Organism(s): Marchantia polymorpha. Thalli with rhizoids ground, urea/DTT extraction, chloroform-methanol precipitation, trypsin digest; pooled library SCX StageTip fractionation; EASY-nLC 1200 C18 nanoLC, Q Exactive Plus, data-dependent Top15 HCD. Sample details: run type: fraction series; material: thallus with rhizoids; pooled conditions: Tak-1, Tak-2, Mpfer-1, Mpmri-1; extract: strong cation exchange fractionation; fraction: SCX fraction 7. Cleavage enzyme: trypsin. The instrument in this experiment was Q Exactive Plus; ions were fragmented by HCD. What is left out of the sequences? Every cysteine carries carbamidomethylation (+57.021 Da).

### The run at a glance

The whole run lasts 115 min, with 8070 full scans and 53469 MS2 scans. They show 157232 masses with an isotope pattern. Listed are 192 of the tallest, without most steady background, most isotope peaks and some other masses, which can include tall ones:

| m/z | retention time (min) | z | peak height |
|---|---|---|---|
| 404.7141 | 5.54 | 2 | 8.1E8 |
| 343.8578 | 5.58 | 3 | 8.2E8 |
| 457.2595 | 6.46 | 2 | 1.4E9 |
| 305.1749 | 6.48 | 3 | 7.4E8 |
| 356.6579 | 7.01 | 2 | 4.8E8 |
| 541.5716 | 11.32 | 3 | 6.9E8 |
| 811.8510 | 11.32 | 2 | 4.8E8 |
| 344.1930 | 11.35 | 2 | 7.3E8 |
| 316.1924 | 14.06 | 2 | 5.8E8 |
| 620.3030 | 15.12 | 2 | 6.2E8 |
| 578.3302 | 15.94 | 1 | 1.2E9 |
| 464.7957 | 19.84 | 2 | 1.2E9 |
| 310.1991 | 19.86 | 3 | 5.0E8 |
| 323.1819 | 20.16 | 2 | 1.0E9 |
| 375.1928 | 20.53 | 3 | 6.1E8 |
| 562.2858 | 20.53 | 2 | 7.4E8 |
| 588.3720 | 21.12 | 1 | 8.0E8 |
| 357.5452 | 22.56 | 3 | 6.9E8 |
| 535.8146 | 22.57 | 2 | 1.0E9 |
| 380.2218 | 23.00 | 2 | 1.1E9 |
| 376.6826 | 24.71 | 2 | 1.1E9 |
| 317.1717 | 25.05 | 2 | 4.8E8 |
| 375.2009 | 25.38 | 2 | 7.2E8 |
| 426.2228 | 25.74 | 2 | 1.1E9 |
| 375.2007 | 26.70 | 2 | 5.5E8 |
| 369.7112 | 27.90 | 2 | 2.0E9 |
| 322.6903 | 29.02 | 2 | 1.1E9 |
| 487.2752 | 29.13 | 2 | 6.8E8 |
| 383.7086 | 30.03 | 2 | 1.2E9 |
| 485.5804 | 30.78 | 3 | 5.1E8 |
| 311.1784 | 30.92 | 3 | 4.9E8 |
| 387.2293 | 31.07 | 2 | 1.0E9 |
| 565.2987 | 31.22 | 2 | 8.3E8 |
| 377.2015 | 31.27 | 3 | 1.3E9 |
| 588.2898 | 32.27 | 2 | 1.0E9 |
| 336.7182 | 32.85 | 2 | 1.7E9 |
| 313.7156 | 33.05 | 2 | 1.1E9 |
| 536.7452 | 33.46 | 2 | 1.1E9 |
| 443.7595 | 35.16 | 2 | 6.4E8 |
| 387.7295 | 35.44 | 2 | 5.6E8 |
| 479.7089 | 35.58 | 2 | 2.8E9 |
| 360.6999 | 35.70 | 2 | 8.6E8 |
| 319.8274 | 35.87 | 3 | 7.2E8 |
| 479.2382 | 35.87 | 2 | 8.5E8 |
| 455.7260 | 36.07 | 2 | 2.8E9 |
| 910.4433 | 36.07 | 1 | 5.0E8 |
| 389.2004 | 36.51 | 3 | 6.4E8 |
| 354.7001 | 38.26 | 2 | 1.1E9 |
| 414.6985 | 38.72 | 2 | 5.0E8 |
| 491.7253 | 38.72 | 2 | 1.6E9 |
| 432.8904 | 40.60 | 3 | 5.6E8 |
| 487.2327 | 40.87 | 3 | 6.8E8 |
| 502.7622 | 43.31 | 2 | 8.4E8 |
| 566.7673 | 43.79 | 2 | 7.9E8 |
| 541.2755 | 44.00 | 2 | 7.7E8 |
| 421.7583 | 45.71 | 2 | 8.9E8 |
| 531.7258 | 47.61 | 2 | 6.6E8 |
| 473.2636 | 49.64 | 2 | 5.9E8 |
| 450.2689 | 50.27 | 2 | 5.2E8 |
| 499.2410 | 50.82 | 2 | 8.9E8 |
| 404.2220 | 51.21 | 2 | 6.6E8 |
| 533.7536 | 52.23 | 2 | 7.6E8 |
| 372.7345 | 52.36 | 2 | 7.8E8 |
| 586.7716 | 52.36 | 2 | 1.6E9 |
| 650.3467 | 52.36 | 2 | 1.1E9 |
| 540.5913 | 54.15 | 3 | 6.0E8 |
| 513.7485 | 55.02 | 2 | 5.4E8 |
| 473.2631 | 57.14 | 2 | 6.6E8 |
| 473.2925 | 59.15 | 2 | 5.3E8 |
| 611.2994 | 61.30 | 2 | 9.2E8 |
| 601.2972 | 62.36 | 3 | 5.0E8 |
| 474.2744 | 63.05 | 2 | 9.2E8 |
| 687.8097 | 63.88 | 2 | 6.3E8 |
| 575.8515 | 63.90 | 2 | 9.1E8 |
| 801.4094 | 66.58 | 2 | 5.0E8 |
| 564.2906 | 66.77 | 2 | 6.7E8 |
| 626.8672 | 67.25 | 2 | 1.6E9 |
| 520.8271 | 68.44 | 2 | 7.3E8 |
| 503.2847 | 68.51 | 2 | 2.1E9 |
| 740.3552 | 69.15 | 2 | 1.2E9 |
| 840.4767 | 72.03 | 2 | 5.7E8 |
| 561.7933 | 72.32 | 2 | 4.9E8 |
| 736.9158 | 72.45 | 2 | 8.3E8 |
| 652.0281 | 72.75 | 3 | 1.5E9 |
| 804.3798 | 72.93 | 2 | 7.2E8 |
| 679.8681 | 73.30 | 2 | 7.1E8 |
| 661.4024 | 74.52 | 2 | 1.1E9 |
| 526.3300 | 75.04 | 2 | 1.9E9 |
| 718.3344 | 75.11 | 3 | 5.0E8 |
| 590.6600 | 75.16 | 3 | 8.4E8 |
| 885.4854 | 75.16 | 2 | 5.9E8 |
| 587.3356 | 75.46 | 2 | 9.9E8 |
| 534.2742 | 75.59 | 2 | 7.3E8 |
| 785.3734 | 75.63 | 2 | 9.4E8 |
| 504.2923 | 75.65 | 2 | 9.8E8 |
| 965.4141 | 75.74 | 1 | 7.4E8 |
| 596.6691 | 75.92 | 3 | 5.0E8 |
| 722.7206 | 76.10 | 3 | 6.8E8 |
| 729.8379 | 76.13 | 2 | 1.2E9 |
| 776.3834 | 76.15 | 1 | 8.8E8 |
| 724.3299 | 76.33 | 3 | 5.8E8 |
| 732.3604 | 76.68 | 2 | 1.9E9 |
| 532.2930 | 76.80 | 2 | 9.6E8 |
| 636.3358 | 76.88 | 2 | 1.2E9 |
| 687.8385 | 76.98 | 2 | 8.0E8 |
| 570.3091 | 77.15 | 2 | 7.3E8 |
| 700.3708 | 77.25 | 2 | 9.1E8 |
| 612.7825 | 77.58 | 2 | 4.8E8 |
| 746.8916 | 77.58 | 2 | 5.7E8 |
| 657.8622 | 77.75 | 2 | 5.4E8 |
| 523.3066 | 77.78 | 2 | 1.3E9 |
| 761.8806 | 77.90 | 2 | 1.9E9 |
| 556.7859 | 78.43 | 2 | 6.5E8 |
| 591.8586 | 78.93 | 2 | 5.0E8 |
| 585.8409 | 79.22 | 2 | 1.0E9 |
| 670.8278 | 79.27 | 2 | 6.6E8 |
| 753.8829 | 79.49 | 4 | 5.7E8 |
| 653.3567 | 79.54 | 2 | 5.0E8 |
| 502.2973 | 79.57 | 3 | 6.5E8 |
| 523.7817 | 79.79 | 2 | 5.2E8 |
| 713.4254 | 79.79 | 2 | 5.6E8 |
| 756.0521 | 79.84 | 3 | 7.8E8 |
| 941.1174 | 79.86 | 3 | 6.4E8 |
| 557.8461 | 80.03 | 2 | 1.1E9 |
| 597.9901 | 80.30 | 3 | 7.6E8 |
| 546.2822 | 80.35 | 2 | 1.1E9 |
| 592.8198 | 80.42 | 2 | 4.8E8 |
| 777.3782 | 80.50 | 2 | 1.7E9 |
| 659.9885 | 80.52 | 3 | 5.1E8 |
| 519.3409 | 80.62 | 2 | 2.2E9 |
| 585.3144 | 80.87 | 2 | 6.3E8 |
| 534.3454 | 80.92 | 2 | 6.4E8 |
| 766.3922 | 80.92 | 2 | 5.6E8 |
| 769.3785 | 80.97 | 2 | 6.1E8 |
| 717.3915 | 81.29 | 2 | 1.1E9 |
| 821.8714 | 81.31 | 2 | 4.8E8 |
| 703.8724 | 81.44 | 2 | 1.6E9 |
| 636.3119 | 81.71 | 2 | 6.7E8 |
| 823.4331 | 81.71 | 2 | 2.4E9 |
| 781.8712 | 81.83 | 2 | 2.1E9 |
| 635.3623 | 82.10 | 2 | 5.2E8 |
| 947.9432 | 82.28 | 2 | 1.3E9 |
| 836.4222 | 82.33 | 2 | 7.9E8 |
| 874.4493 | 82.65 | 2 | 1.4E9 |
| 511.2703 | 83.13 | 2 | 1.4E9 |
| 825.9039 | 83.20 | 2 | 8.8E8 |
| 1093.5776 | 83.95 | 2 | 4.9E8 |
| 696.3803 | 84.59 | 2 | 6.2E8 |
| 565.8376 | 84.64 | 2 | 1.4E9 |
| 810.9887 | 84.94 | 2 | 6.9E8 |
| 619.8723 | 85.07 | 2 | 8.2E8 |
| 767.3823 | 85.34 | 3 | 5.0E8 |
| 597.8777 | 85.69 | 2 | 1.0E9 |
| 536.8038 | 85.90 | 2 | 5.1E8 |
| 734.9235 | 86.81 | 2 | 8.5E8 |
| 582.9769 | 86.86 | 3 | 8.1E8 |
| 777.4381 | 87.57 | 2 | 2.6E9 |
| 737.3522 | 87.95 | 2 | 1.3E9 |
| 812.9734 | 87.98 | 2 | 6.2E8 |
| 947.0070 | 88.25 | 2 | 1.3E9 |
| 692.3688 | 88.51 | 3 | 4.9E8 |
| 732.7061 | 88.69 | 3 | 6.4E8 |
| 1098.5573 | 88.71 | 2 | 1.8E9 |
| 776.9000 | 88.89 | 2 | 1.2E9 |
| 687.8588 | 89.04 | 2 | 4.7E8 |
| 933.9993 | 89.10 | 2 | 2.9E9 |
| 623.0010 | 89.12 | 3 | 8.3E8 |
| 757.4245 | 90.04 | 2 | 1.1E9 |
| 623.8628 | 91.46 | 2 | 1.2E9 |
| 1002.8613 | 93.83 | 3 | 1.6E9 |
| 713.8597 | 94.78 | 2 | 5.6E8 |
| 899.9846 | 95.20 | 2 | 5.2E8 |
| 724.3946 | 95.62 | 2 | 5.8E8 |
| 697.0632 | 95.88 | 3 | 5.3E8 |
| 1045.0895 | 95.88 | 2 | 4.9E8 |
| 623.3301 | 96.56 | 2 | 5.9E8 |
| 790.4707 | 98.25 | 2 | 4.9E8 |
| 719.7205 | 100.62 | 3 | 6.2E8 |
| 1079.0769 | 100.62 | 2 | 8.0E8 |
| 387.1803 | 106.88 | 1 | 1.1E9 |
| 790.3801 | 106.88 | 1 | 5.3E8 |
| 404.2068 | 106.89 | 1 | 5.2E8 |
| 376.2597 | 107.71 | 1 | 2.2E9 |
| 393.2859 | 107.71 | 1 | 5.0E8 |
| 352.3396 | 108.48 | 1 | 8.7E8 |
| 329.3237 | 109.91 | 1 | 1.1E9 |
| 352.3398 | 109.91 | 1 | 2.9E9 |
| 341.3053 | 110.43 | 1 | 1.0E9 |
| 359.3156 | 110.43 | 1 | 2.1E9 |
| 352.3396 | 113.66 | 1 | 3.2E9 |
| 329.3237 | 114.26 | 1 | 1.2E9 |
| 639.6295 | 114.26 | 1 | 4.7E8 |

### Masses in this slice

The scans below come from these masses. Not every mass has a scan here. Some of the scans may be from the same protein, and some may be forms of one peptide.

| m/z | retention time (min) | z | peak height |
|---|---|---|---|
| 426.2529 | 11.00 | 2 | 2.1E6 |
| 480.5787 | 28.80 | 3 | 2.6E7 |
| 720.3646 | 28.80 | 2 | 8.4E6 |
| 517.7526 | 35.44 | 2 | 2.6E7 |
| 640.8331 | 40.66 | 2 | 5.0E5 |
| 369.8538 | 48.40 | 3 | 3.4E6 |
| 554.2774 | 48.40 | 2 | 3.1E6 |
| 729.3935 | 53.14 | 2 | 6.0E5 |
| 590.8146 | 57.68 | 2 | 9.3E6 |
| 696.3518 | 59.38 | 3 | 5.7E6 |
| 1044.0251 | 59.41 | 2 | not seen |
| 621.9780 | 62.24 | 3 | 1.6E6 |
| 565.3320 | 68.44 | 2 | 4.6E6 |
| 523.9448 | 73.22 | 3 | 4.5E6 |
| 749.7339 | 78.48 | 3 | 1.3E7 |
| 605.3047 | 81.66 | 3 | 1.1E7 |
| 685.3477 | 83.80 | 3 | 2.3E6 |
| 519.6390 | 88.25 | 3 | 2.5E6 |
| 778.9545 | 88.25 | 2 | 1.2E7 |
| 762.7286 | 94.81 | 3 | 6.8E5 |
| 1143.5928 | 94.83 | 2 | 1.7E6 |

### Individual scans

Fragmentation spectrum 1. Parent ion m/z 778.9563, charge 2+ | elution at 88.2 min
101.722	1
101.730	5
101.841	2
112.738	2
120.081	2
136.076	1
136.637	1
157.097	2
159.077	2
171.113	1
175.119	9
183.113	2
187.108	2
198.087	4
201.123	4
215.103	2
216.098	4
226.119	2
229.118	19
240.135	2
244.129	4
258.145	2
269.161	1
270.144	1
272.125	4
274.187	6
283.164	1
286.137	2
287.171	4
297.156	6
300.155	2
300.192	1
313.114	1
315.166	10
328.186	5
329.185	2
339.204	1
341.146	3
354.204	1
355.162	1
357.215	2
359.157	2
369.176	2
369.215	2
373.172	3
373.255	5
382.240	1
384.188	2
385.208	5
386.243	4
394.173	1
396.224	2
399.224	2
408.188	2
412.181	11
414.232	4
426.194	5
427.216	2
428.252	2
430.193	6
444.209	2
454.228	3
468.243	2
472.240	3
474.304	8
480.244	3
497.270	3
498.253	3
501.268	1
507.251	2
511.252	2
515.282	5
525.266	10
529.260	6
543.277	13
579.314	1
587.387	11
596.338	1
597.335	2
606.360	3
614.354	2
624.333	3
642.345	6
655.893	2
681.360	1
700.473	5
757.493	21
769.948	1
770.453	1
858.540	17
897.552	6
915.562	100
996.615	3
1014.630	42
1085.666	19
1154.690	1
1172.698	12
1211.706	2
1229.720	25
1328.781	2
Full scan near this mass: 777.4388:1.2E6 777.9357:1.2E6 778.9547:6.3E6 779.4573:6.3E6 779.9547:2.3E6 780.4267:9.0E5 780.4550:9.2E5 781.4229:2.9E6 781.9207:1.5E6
Proposed sequence: LDVGSAVGTGILTVVR
Certainty: confident, 99%
Source protein: Uncharacterized protein (Mp_5g05300, A0AAF6BF65)
Ion assignments:
915.562	y9
1014.630	y10
1229.720	y13
757.493	y7
1085.666	y11
229.118	b2
858.540	y8
543.277	b6
1172.698	y12
587.387	y5
315.166	VGSA internal
525.266	b6-18
175.119	y1
474.304	y4
274.187	y2
642.345	b7
897.552	y9-18
373.255	y3
515.282	a6
700.473	y6
385.208	b4
328.186	b3
201.123	a2
272.125	DVG internal
198.087	GSA-18 internal
244.129	VGS internal
216.098	GSA internal
472.240	b5
996.615	y10-18
624.333	b7-18
454.228	b5-18
606.360	y13-18^2
157.097	VG internal
215.103	DV internal
1328.781	y14
1211.706	y13-18
614.354	a7
359.157	DVGS internal
187.108	DV-28 internal
258.145	SAV internal
655.893	y14-18^2
240.135	SAV-18 internal
329.185	AVGT internal
226.119	VGS-18 internal
357.215	a4
159.077	SA internal
770.453	prec-18^2+i
769.948	prec-18^2
1154.690	y12-18
300.192	a3
171.113	AV internal
681.360	b8-18

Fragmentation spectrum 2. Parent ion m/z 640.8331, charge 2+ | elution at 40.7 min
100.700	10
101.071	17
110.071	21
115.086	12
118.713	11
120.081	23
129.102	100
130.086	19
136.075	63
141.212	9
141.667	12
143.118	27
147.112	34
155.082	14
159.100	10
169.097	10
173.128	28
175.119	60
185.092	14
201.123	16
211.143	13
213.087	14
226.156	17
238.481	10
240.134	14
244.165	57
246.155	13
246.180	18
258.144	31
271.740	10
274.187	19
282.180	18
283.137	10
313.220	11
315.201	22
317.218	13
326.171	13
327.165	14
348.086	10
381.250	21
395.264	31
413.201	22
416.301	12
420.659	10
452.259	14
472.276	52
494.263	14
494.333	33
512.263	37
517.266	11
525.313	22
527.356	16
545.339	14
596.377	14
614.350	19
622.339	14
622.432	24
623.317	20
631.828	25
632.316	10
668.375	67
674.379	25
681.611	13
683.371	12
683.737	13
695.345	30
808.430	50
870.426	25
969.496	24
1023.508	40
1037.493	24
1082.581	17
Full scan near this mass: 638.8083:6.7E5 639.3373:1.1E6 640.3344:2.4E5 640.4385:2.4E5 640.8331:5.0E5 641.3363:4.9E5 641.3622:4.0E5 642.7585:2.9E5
Proposed sequence: SGLSQLQDHAPK
Certainty: confident, 98%
Source protein: Protein arginine methyltransferase NDUFAF7 (AXG93_1299s1070, A0A176WNR0)
Ion assignments:
129.102	y1-18
244.165	y2
808.430	y7
1023.508	y9
512.263	y9^2
147.112	y1
258.144	b3
695.345	y6
631.828	prec-18^2
1037.493	b10
315.201	y3
110.071	imm(H)
130.086	y1-17
226.156	y2-18
101.071	imm(Q)
240.134	b3-18
327.165	b4-18
452.259	y4
632.316	prec-17^2

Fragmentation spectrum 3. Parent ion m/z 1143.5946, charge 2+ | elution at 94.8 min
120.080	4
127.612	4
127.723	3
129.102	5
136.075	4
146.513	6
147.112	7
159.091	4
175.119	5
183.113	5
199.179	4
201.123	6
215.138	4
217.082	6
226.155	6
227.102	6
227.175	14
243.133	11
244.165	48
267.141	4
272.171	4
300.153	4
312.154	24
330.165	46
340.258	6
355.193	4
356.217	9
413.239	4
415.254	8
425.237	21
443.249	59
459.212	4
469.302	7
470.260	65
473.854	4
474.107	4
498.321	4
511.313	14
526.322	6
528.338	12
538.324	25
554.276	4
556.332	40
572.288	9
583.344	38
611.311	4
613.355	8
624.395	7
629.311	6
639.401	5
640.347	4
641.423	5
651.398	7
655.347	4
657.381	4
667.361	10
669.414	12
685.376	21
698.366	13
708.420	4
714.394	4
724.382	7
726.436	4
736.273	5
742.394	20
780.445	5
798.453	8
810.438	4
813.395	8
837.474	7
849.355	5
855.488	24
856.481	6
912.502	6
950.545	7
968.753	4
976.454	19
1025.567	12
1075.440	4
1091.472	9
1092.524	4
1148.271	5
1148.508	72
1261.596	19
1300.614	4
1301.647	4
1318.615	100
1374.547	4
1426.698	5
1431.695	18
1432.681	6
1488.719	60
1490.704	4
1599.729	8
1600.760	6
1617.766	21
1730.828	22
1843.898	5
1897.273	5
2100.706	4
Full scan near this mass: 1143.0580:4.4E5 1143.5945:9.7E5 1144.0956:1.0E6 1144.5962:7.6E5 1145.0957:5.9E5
Proposed sequence: ISELLLEGIGIGDYDDLPEPK
Certainty: confident, 99%
Source protein: Uncharacterized protein (Mp_5g05300, A0AAF6BF65)
Ion assignments:
1318.615	y12
1148.508	y10
470.260	y4
1488.719	y14
443.249	b4
244.165	y2
330.165	b3
556.332	b5
583.344	y5
538.324	b5-18
855.488	b8
312.154	b3-18
1730.828	y16
425.237	b4-18
1617.766	y15
976.454	y8
1261.596	y11
1431.695	y13
227.175	LL internal
698.366	y6
669.414	b6
528.338	a5
243.133	EL internal
356.217	ELL internal
813.395	y7
415.254	a4
798.453	b7
469.302	ELLL internal
147.112	y1
651.398	b6-18
837.474	b8-18
950.545	b9-18
340.258	LLL internal
226.155	y2-18
227.102	PE internal
201.123	b2
217.082	SE internal
129.102	y1-18
641.423	a6
780.445	b7-18
183.113	b2-18
1300.614	y12-18
199.179	LL-28 internal
300.153	LEG internal
136.075	imm(Y)
413.239	LLEG internal
355.193	y3-18
215.138	EL-28 internal

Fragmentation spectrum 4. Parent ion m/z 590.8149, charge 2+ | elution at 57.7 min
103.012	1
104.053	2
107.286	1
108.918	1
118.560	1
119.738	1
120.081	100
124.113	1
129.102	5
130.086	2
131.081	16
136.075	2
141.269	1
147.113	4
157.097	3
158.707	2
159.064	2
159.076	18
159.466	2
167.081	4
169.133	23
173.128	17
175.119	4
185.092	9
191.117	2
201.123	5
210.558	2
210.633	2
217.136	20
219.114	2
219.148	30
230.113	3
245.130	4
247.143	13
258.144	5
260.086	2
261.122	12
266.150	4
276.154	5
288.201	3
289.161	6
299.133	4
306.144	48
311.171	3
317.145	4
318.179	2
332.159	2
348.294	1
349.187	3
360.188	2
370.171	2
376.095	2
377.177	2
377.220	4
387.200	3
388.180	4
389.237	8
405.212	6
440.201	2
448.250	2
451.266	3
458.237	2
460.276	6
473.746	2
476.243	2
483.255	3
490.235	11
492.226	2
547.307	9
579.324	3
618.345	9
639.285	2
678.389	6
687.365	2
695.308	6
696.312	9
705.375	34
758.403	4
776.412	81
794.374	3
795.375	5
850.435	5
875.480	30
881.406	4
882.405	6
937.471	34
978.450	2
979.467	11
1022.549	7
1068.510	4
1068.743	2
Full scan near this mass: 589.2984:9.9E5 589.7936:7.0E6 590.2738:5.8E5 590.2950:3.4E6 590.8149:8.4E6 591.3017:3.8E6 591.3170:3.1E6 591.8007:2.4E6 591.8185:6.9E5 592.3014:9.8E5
Proposed sequence: SAFVASASALEK
Certainty: confident, 99%
Source protein: Maintenance of Photosystem II under High light 2 C-terminal domain-containing protein (AXG93_2528s2120, A0A176WPT9)
Ion assignments:
120.081	imm(F)
776.412	y8
306.144	b3
705.375	y7
219.148	FV-28 internal
875.480	y9
159.076	b2
131.081	a2
247.143	FV internal
618.345	y6
547.307	y5
389.237	y3
1022.549	y10
460.276	y4
405.212	b4
258.144	y2-18
276.154	y2
129.102	y1-18
147.113	y1
758.403	y8-18
317.145	ASAS internal
377.220	a4
387.200	b4-18
230.113	ASA internal
318.179	AFV internal
130.086	y1-17
687.365	y7-18
191.117	AF-28 internal
458.237	b5-18
219.114	AF internal

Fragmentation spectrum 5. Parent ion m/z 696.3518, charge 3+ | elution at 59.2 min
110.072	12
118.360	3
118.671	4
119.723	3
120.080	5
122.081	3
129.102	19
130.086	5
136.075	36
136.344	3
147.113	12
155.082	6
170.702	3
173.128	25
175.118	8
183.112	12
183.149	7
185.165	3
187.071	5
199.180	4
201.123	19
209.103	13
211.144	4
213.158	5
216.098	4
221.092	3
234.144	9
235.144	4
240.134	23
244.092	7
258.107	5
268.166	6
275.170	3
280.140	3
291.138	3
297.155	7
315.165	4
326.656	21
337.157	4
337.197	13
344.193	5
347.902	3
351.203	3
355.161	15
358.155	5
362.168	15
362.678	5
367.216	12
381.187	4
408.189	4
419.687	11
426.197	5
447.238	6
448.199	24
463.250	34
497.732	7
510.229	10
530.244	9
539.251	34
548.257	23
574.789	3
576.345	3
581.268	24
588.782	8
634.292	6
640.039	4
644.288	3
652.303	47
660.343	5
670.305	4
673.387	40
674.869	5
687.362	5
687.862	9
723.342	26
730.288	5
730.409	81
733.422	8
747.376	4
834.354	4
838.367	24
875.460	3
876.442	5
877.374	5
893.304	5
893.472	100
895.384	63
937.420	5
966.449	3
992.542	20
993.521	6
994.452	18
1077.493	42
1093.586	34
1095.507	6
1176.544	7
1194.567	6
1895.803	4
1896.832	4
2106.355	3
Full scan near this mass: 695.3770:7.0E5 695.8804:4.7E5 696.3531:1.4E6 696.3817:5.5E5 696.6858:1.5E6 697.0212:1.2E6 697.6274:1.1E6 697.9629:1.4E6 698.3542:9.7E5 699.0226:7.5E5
Proposed sequence: HAATEAAADGVTVYGPITQSK
Certainty: confident, 99%
Source protein: Protein arginine methyltransferase NDUFAF7 (AXG93_1299s1070, A0A176WNR0)
Ion assignments:
893.472	y8
730.409	y7
895.384	b10
652.303	b7
1077.493	b12-18
673.387	y6
136.075	imm(Y)
1093.586	y10
539.251	b12-18^2
463.250	y4
723.342	b8
173.128	VT-28 internal
838.367	b9
581.268	b6
448.199	b10^2
548.257	b12^2
326.656	b7^2
992.542	y9
201.123	VT internal
129.102	y1-18
994.452	b11
337.197	y6^2
209.103	b2
110.072	imm(H)
183.112	VT-18 internal
147.113	y1
419.687	b9^2
510.229	b5
234.144	y2
588.782	b13-18^2
244.092	ADG internal
183.149	PI-28 internal
497.732	b11^2
1095.507	b12
155.082	GP internal
634.292	b7-18
447.238	y8^2
268.166	GPI internal
1194.567	b13
187.071	AD internal
877.374	b10-18
130.086	y1-17
344.193	y3-18
258.107	AAD internal
876.442	y8-17
216.098	QS internal
381.187	b4
211.144	PI internal
291.138	b6^2
875.460	y8-18
280.140	b3
221.092	YG internal

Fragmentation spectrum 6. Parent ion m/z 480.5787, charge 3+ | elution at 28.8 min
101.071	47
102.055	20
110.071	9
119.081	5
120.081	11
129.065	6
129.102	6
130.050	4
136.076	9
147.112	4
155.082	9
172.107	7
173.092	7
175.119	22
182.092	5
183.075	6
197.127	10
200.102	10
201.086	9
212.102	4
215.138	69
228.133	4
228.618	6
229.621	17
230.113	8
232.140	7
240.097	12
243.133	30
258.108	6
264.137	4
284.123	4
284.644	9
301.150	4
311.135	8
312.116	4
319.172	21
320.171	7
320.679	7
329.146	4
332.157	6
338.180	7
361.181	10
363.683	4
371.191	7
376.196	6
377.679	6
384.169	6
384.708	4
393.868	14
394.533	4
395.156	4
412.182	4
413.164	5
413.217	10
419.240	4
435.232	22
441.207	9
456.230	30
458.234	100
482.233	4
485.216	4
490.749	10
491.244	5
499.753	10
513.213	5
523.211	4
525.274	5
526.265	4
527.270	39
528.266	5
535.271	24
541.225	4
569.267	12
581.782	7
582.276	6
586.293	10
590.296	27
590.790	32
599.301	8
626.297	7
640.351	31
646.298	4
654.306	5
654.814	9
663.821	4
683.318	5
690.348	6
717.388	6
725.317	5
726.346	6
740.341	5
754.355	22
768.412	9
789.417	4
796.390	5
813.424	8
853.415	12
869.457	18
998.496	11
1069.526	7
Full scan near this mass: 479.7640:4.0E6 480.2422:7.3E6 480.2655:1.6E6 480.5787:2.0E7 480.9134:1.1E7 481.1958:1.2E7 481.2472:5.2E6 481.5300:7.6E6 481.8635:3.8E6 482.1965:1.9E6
Proposed sequence: LEQAETQLAHSGR
Certainty: confident, 99%
Source protein: MPN domain-containing protein (AXG93_2515s1370, A0A176W5B3)
Ion assignments:
215.138	a2
101.071	imm(Q)
527.270	y5
590.790	y11-17^2
640.351	y6
456.230	y4
243.133	b2
590.296	y11-18^2
535.271	y10^2
175.119	y1
435.232	y8^2
319.172	y3
102.055	imm(E)
869.457	y8
240.097	EQ-18 internal
998.496	y9
490.749	y9-18^2
499.753	y9^2
200.102	QA internal
768.412	y7
654.814	y12-18^2
201.086	AE internal
110.071	imm(H)
599.301	y11^2
230.113	TQ internal
311.135	EQA-18 internal
371.191	b3
172.107	QA-28 internal
1069.526	y10
320.679	y6^2
232.140	y2
173.092	AE-28 internal
376.196	y7-17^2
258.108	EQ internal
183.075	AE-18 internal
228.618	y4^2
654.306	b6-18
491.244	y9-17^2
264.137	y5^2
663.821	y12^2
526.265	y10-18^2
329.146	EQA internal
212.102	TQ-18 internal
384.708	y7^2

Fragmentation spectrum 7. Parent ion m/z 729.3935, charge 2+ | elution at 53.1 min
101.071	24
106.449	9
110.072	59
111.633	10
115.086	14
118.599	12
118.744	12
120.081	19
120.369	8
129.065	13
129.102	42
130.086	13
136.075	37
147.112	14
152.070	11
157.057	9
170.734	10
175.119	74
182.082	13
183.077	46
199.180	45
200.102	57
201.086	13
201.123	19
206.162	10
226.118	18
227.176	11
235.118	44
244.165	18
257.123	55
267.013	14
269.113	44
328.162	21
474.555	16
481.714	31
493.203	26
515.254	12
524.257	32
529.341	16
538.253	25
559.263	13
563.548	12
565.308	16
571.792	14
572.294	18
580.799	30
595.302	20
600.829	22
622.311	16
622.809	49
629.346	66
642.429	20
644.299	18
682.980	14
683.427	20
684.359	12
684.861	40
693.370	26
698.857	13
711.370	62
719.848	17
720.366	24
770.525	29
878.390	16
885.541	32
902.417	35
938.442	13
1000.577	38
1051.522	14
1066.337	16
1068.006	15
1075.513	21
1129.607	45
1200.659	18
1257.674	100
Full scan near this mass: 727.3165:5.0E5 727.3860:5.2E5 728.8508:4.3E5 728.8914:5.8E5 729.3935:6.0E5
Proposed sequence: AQGAEDDKLQLLR picked at isotope +1
Certainty: confident, 99%
Source protein: ABC transporter domain-containing protein (Mp_4g06670, A0AAF6B743)
Ion assignments:
1257.674	y11
175.119	y1
629.346	y11^2
200.102	b2
257.123	b3
183.077	b2-17
1129.607	y9
684.861	y12-17^2
1000.577	y8
885.541	y7
770.525	y6
693.370	y12^2
101.071	imm(Q)
720.366	prec-17^2
600.829	y10^2
328.162	b4
642.429	y5
1200.659	y10
529.341	y4
565.308	y9^2
684.359	y12-18^2

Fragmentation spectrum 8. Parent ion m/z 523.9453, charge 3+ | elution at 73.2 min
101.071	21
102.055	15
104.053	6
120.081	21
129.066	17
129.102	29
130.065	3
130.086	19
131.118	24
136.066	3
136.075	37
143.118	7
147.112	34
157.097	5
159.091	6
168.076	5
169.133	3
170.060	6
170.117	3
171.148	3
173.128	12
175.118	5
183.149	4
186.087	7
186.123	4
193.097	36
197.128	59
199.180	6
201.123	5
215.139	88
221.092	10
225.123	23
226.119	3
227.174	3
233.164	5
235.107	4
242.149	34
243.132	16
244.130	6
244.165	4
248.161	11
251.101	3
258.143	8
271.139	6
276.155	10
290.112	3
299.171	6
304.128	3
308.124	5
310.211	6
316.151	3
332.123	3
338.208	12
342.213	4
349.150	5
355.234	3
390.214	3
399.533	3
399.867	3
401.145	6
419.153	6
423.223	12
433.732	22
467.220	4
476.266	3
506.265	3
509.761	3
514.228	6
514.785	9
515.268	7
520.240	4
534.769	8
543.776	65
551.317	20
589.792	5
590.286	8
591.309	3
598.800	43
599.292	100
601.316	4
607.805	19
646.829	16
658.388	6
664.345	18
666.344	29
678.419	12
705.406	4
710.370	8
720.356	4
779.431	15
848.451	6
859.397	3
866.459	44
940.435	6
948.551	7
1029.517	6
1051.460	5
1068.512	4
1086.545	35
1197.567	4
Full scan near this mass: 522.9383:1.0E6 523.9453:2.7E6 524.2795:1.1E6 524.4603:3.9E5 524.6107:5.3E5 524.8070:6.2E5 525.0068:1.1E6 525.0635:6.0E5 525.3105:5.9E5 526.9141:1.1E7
Proposed sequence: EILQGYSIDKFEK
Certainty: confident, 99%
Source protein: Uncharacterized protein (Mp_4g16280, A0AAF6BAG4)
Ion assignments:
599.292	y10-17^2
215.139	a2
543.776	y9^2
866.459	y7
598.800	y10-18^2
136.075	imm(Y)
193.097	GY-28 internal
1086.545	y9
242.149	LQ internal
147.112	y1
666.344	y5
129.102	y1-18
225.123	b2-18
433.732	y7^2
120.081	imm(F)
101.071	imm(Q)
551.317	y4
130.086	y1-17
607.805	y10^2
664.345	y11^2
243.132	b2
779.431	y6
102.055	a1
338.208	b3-18
423.223	y3
173.128	SI-28 internal
276.155	y2
221.092	GY internal
258.143	y2-18
534.769	y9-18^2
515.268	y8^2
186.087	QG internal
848.451	y7-18
299.171	LQG internal
199.180	IL-28 internal
244.130	DK internal
1029.517	y8
201.123	SI internal
308.124	GYS internal
349.150	QGY internal
1197.567	y10-17
520.240	DKFE internal
316.151	SID internal
506.265	y8-18^2
355.234	ILQ internal
290.112	GYS-18 internal
390.214	y6^2
227.174	IL internal
251.101	YS internal

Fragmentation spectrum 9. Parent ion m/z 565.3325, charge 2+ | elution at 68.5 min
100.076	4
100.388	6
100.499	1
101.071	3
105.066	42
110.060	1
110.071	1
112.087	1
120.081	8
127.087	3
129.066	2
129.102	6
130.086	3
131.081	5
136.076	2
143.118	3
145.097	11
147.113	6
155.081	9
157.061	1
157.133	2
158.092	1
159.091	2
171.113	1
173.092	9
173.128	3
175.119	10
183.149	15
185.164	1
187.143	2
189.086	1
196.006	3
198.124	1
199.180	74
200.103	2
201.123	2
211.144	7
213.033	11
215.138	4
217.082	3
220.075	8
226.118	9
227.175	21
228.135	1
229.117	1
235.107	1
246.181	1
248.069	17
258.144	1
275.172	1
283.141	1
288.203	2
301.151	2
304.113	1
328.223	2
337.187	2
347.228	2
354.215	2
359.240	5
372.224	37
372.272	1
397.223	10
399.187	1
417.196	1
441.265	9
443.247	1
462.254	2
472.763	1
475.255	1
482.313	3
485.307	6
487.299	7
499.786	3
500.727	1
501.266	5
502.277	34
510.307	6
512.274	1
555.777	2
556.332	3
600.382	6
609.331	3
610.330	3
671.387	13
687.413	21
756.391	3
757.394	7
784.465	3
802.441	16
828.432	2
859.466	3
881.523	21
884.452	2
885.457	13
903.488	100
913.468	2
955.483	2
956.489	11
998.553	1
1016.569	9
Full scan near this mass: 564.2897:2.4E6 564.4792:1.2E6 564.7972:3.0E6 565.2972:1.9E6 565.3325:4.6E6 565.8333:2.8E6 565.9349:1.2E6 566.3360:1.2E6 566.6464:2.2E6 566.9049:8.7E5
Proposed sequence: IITDSLQAIR
Certainty: confident, 99%
Source protein: Protein arginine methyltransferase NDUFAF7 (AXG93_1299s1070, A0A176WNR0)
Ion assignments:
903.488	y8
199.180	a2
227.175	b2
687.413	y6
802.441	y7
175.119	y1
1016.569	y9
487.299	y4
600.382	y5
359.240	y3
556.332	prec-18^2
499.786	y9-18^2
101.071	imm(Q)
288.203	y2
328.223	b3
158.092	y1-17
112.087	imm(R-17)
417.196	ITDS internal
443.247	b4
512.274	b5-18
304.113	TDS internal
998.553	y9-18

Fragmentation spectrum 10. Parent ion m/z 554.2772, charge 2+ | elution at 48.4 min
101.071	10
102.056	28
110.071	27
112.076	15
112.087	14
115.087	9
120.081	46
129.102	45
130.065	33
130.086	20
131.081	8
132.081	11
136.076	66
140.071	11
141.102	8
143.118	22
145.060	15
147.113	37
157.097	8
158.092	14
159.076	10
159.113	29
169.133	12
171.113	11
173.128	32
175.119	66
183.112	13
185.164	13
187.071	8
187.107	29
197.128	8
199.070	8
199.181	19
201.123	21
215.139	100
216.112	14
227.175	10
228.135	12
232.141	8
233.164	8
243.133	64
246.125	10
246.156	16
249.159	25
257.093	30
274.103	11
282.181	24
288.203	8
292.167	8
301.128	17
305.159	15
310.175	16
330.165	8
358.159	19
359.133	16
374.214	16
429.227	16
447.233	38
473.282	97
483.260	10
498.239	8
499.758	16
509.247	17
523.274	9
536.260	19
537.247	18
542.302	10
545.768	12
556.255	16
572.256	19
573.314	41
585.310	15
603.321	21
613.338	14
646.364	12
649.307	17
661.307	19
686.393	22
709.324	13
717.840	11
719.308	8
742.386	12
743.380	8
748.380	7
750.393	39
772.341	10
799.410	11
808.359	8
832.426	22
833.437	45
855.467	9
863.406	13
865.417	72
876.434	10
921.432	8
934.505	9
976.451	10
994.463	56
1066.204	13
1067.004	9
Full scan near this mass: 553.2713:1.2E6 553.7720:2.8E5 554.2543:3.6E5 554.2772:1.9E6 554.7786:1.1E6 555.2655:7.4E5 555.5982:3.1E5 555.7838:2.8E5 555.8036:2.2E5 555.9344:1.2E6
Proposed sequence: IEDFGVHYK
Certainty: confident, 99%
Source protein: MPN domain-containing protein (AXG93_2515s1370, A0A176W5B3)
Ion assignments:
215.139	a2
865.417	y7
136.076	imm(Y)
243.133	b2
994.463	y8
120.081	imm(F)
129.102	y1-18
750.393	y6
447.233	y3
147.113	y1
102.056	imm(E)
110.071	imm(H)
603.321	y5
130.086	y1-17
358.159	b3
310.175	y2
976.451	y8-18
330.165	a3
292.167	y2-18

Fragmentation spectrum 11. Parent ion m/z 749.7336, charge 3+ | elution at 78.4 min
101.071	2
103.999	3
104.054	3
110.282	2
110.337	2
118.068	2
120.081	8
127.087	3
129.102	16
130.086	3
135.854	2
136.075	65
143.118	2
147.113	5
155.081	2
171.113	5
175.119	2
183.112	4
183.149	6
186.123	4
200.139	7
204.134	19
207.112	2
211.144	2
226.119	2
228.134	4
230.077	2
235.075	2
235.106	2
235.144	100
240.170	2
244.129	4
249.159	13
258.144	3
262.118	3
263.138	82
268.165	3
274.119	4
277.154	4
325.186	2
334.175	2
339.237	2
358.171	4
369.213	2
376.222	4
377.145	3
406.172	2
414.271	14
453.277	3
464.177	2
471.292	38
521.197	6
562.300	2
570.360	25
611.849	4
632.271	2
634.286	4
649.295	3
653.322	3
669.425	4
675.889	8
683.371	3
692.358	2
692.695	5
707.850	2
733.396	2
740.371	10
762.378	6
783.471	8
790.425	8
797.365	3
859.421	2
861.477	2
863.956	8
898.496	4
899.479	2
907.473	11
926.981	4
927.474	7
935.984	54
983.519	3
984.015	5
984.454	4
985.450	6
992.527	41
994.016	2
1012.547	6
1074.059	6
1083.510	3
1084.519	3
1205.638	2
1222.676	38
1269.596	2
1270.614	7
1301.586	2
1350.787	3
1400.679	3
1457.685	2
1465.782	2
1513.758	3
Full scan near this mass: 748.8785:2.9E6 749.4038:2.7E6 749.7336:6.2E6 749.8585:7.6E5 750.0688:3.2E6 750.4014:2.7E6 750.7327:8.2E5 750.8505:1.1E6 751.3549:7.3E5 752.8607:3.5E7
Proposed sequence: VYIGSFNDKPINDNVVGPIGK picked at isotope +1
Certainty: confident, 99%
Source protein: Uncharacterized protein (Mp_4g16280, A0AAF6BAG4)
Ion assignments:
235.144	a2
263.138	b2
136.075	imm(Y)
935.984	y18^2
992.527	y19^2
1222.676	y12
471.292	y5
570.360	y6
204.134	y2
129.102	y1-18
414.271	y4
249.159	YI-28 internal
907.473	y17^2
790.425	y15^2
675.889	y13^2
120.081	imm(F)
863.956	y16^2
783.471	y8
200.139	IN-28 internal
927.474	y18-17^2
1012.547	y10
183.149	PI-28 internal
1074.059	y20^2
984.015	y19-17^2
147.113	y1
171.113	IG internal
669.425	y7
898.496	y9
926.981	y18-18^2
244.129	DK internal
228.134	IN internal
358.171	NDK internal
376.222	b3
186.123	y2-18
277.154	YI internal
653.322	PINDNV internal
268.165	GPI internal
262.118	FN internal
453.277	KPIN internal
377.145	FND internal
983.519	y19-18^2
258.144	IGS internal
130.086	y1-17
127.087	GP-28 internal
235.106	SF internal
325.186	PIN internal
211.144	PI internal
464.177	SFND internal
155.081	GP internal
207.112	SF-28 internal
143.118	IG-28 internal
230.077	ND internal
406.172	GSFN internal
733.396	y14^2
339.237	KPI internal
334.175	YIG internal

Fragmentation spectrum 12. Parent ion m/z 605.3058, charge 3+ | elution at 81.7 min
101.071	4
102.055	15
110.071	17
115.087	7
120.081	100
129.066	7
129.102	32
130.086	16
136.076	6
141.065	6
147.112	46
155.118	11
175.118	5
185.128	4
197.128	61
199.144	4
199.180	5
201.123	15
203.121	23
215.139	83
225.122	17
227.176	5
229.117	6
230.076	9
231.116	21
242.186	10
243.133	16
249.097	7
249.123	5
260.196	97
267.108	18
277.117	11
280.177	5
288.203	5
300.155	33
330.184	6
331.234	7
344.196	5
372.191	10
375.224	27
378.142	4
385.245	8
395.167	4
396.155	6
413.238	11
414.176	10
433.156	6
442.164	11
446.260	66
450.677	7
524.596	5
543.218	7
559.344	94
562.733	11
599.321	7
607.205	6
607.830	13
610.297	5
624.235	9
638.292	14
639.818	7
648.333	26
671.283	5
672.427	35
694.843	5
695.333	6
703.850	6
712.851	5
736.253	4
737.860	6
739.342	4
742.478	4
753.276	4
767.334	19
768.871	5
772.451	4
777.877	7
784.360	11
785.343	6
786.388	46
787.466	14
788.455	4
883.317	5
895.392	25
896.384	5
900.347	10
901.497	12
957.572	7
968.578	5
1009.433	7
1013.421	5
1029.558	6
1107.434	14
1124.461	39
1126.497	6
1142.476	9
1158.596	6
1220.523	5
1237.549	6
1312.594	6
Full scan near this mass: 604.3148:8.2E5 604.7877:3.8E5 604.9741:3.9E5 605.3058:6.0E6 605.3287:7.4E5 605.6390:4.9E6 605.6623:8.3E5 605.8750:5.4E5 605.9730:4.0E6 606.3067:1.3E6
Proposed sequence: ELFEHEQNDLLADLK
Certainty: confident, 99%
Source protein: Uncharacterized protein (Mp_4g16280, A0AAF6BAG4)
Ion assignments:
120.081	imm(F)
260.196	y2
559.344	y5
215.139	a2
446.260	y4
786.388	y13^2
147.112	y1
1124.461	b9-18
672.427	y6
300.155	LAD internal
129.102	y1-18
375.224	y3
648.333	y11^2
895.392	b7-18
767.334	b6-18
267.108	EH internal
225.122	b2-18
110.071	imm(H)
243.133	b2
130.086	y1-17
102.055	a1
201.123	DL-28 internal
638.292	b5-18
901.497	y8
277.117	FE internal
562.733	b9-18^2
413.238	DLLA internal
372.191	b3-18
414.176	FEH internal
242.186	y2-18
230.076	ND internal
1142.476	b9
777.877	y13-17^2
543.218	FEHE internal
249.097	EH-18 internal
1009.433	b8-18
639.818	y11-17^2
229.117	DL internal
703.850	y12-18^2
785.343	b6
1158.596	y10
1237.549	b10-18
1029.558	y9
896.384	b7-17
227.176	LL internal
280.177	y5^2
712.851	y12^2
199.180	LL-28 internal
524.596	y13^3
249.123	FE-28 internal
101.071	imm(Q)
185.128	LA internal
395.167	HEQ internal

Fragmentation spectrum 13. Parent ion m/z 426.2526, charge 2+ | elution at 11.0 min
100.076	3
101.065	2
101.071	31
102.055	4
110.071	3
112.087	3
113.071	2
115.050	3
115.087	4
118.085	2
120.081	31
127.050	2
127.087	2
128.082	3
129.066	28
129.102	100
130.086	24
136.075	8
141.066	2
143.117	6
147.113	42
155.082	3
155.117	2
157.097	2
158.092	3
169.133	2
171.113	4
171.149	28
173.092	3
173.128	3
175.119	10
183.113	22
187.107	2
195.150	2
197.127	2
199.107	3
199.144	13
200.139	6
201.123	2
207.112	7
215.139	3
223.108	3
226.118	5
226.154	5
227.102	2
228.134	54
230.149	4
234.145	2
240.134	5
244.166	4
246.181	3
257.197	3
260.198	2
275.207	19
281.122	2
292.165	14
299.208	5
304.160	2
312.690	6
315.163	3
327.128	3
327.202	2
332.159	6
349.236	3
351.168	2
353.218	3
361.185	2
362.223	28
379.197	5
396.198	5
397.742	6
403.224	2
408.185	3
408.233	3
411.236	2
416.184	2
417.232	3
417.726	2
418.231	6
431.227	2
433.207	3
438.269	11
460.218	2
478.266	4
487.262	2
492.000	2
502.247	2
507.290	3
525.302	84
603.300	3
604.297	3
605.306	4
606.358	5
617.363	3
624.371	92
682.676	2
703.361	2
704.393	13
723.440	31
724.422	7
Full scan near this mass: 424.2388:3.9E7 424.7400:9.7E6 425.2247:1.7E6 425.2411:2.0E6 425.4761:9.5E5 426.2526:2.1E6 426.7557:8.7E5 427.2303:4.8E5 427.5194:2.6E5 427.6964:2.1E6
Proposed sequence: GAVVSYKK
Certainty: confident, 99%
Source protein: Maintenance of Photosystem II under High light 2 C-terminal domain-containing protein (AXG93_2528s2120, A0A176WPT9)
Ion assignments:
129.102	y1-18
624.371	y5
525.302	y4
228.134	b3
147.113	y1
101.071	a2
723.440	y6
362.223	y6^2
171.149	VV-28 internal
129.066	b2
130.086	y1-17
275.207	y2
292.165	YK internal
199.144	VV internal
438.269	y3
136.075	imm(Y)
143.117	AV-28 internal
312.690	y5^2
200.139	a3
397.742	y7^2
606.358	y5-18
379.197	SYK internal
299.208	a4
171.113	AV internal
478.266	VSYK internal
257.197	y2-18
353.218	y6-18^2
507.290	y4-18
187.107	VS internal
327.202	b4
361.185	SYK-18 internal

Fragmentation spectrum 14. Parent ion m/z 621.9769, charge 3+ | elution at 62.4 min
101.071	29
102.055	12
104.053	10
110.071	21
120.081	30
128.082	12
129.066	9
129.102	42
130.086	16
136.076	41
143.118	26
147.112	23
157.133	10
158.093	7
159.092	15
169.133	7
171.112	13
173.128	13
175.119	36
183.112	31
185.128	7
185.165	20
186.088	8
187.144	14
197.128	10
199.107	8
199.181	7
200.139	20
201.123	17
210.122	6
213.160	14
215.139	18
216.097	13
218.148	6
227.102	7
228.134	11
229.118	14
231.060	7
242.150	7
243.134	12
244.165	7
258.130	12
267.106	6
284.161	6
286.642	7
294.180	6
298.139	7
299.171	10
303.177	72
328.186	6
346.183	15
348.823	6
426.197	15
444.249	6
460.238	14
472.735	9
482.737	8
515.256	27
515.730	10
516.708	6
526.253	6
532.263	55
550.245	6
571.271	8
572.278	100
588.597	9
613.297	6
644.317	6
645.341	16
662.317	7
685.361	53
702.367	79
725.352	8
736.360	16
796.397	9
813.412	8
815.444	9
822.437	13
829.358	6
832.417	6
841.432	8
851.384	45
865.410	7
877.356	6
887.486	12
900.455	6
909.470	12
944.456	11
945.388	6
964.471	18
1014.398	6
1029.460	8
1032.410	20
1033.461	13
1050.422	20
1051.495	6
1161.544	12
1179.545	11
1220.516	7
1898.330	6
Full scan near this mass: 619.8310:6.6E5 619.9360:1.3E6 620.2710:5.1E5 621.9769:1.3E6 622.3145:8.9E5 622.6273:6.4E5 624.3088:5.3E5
Proposed sequence: VEHEQIDLSQIGPDQR
Certainty: confident, 99%
Source protein: ABC transporter domain-containing protein (Mp_4g06670, A0AAF6B743)
Ion assignments:
572.278	y5
303.177	y2
685.361	y6
851.384	b7
175.119	y1
101.071	imm(Q)
515.256	y4
110.071	imm(H)
964.471	b8
201.123	a2
736.360	b6
426.197	b7^2
229.118	b2
102.055	imm(E)
1161.544	b10-18
258.130	y4^2
1179.545	b10
299.171	QIG internal
796.397	y7-17
813.412	y7
482.737	b8^2
286.642	y5^2
158.093	y1-17
526.253	b9^2
900.455	y8
1051.495	b9
Probably co-isolated: KVDTSDDDSSLGIWNGR (3+), giving y3 346.183, y4 532.263, y5 645.341, y6 702.367, y7 815.444, b10 1050.422, b12 1220.516

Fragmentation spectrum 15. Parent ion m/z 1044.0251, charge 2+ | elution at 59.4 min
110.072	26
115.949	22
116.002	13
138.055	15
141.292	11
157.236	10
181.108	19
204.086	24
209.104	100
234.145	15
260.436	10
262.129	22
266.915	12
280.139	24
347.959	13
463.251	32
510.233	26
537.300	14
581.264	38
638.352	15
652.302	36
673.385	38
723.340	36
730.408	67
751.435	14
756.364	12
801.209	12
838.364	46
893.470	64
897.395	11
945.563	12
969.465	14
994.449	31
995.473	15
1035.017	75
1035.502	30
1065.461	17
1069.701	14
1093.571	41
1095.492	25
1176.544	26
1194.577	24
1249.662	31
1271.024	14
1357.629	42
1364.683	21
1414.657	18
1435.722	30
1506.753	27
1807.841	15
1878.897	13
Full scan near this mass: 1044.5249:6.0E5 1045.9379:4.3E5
Same neutral mass as scan 5, at another charge and at about the same time. Shared peaks include scan 5's b12, b13, y2, y4, y6, y7, y8 and y10.
Proposed sequence: HAATEAAADGVTVYGPITQSK
Certainty: confident, 99%
Source protein: Protein arginine methyltransferase NDUFAF7 (AXG93_1299s1070, A0A176WNR0)
Ion assignments:
209.104	b2
1035.017	prec-18^2
730.408	y7
893.470	y8
838.364	b9
1357.629	b14
1093.571	y10
673.385	y6
581.264	b6
652.302	b7
723.340	b8
463.251	y4
1249.662	y12
994.449	b11
1035.502	prec-17^2
1435.722	y14
1506.753	y15
110.072	imm(H)
1176.544	b13-18
510.233	b5
1095.492	b12
1194.577	b13
280.139	b3
262.129	b3-18
1364.683	y13
181.108	a2
1414.657	b15
234.145	y2
756.364	b16^2

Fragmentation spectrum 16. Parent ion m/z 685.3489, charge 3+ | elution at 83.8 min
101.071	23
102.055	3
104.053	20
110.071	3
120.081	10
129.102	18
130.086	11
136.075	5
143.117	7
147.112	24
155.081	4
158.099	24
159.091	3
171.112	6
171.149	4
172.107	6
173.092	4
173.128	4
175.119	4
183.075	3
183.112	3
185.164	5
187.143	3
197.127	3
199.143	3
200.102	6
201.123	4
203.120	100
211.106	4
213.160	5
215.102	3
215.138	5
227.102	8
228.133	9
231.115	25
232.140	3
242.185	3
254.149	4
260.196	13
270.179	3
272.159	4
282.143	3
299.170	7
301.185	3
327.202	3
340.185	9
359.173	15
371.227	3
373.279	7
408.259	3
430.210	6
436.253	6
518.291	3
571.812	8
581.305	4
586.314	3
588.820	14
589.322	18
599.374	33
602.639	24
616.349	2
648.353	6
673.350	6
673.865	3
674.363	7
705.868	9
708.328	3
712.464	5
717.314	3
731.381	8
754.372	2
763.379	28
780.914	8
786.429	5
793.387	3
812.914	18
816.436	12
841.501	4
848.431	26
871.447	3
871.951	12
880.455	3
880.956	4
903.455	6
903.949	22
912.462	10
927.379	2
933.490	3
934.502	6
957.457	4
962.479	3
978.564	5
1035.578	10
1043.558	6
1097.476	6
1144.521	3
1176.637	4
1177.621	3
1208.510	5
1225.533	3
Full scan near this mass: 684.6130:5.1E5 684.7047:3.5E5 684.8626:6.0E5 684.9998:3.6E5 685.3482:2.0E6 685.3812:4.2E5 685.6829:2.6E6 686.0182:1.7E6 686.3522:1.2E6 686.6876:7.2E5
Proposed sequence: MVQAVDDM(+15.99)LGHEIPELLK
Certainty: confident, 99%
Source protein: Uncharacterized protein (Mp_4g16280, A0AAF6BAG4)
Ion assignments:
203.120	a2
599.374	y5
763.379	y13^2
848.431	y15^2
231.115	b2
147.112	y1
101.071	imm(Q)
903.949	y16-17^2
104.053	imm(M)
129.102	y1-18
812.914	y14^2
359.173	b3
260.196	y2
816.436	y15-64^2
130.086	y1-17
912.462	y16^2
1035.578	y9
340.185	EIP internal
228.133	VQ internal
705.868	y12^2
731.381	y13-64^2
780.914	y14-64^2
227.102	PE internal
373.279	y3
299.170	VQA internal
143.117	AV-28 internal
430.210	b4
200.102	QA internal
648.353	y11^2
903.455	y16-18^2
172.107	QA-28 internal
171.112	AV internal
978.564	y8
712.464	y6
841.501	y7
880.956	y16-64^2+i
673.865	y12-64^2
110.071	imm(H)
102.055	imm(E)
215.102	VD internal
518.291	y9^2
880.455	y16-64^2
242.185	y2-18
187.143	y3^2
754.372	y13-18^2
616.349	y11-64^2

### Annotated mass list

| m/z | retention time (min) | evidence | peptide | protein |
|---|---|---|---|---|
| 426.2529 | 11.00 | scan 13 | GAVVSYKK | Maintenance of Photosystem II under High light 2 C-terminal domain-containing protein (A0A176WPT9) |
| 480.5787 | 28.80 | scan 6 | LEQAETQLAHSGR | MPN domain-containing protein (A0A176W5B3) |
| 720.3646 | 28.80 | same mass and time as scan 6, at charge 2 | LEQAETQLAHSGR | MPN domain-containing protein (A0A176W5B3) |
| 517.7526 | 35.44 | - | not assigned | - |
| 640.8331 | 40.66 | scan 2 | SGLSQLQDHAPK | Protein arginine methyltransferase NDUFAF7 (A0A176WNR0) |
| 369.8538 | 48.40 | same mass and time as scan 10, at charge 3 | IEDFGVHYK | MPN domain-containing protein (A0A176W5B3) |
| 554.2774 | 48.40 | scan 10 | IEDFGVHYK | MPN domain-containing protein (A0A176W5B3) |
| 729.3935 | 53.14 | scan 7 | AQGAEDDKLQLLR picked at isotope +1 | ABC transporter domain-containing protein (A0AAF6B743) |
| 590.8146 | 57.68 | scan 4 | SAFVASASALEK | Maintenance of Photosystem II under High light 2 C-terminal domain-containing protein (A0A176WPT9) |
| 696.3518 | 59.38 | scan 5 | HAATEAAADGVTVYGPITQSK | Protein arginine methyltransferase NDUFAF7 (A0A176WNR0) |
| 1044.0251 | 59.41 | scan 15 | HAATEAAADGVTVYGPITQSK | Protein arginine methyltransferase NDUFAF7 (A0A176WNR0) |
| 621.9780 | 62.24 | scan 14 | VEHEQIDLSQIGPDQR | ABC transporter domain-containing protein (A0AAF6B743) |
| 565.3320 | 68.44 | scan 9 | IITDSLQAIR | Protein arginine methyltransferase NDUFAF7 (A0A176WNR0) |
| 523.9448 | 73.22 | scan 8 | EILQGYSIDKFEK | Uncharacterized protein (A0AAF6BAG4) |
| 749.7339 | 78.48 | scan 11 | VYIGSFNDKPINDNVVGPIGK picked at isotope +1 | Uncharacterized protein (A0AAF6BAG4) |
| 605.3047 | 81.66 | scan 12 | ELFEHEQNDLLADLK | Uncharacterized protein (A0AAF6BAG4) |
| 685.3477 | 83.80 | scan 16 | MVQAVDDM(+15.99)LGHEIPELLK | Uncharacterized protein (A0AAF6BAG4) |
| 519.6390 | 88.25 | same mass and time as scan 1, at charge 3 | LDVGSAVGTGILTVVR | Uncharacterized protein (A0AAF6BF65) |
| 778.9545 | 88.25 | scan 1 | LDVGSAVGTGILTVVR | Uncharacterized protein (A0AAF6BF65) |
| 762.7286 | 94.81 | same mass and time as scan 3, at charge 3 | ISELLLEGIGIGDYDDLPEPK | Uncharacterized protein (A0AAF6BF65) |
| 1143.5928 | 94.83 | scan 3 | ISELLLEGIGIGDYDDLPEPK | Uncharacterized protein (A0AAF6BF65) |

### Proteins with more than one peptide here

- Scans 1 and 3: 2 peptides of Uncharacterized protein (Mp_5g05300, A0AAF6BF65). These scans cover residues 198-213 and 307-327 of its 389 residues.
- Scans 2, 5, 9 and 15: 3 peptides of Protein arginine methyltransferase NDUFAF7 (AXG93_1299s1070, A0A176WNR0). These scans cover residues 57-68, 345-354 and 381-401 of its 476 residues.
- Scans 4 and 13: 2 peptides of Maintenance of Photosystem II under High light 2 C-terminal domain-containing protein (AXG93_2528s2120, A0A176WPT9). These scans cover residues 104-111 and 192-203 of its 217 residues.
- Scans 6 and 10: 2 peptides of MPN domain-containing protein (AXG93_2515s1370, A0A176W5B3). These scans cover residues 236-244 and 298-310 of its 381 residues.
- Scans 7 and 14: 2 peptides of ABC transporter domain-containing protein (Mp_4g06670, A0AAF6B743). These scans cover residues 88-103 and 917-929 of its 1501 residues.
- Scans 8, 11, 12 and 16: 4 peptides of Uncharacterized protein (Mp_4g16280, A0AAF6BAG4). These scans cover residues 391-426, 504-516 and 521-538 of its 545 residues.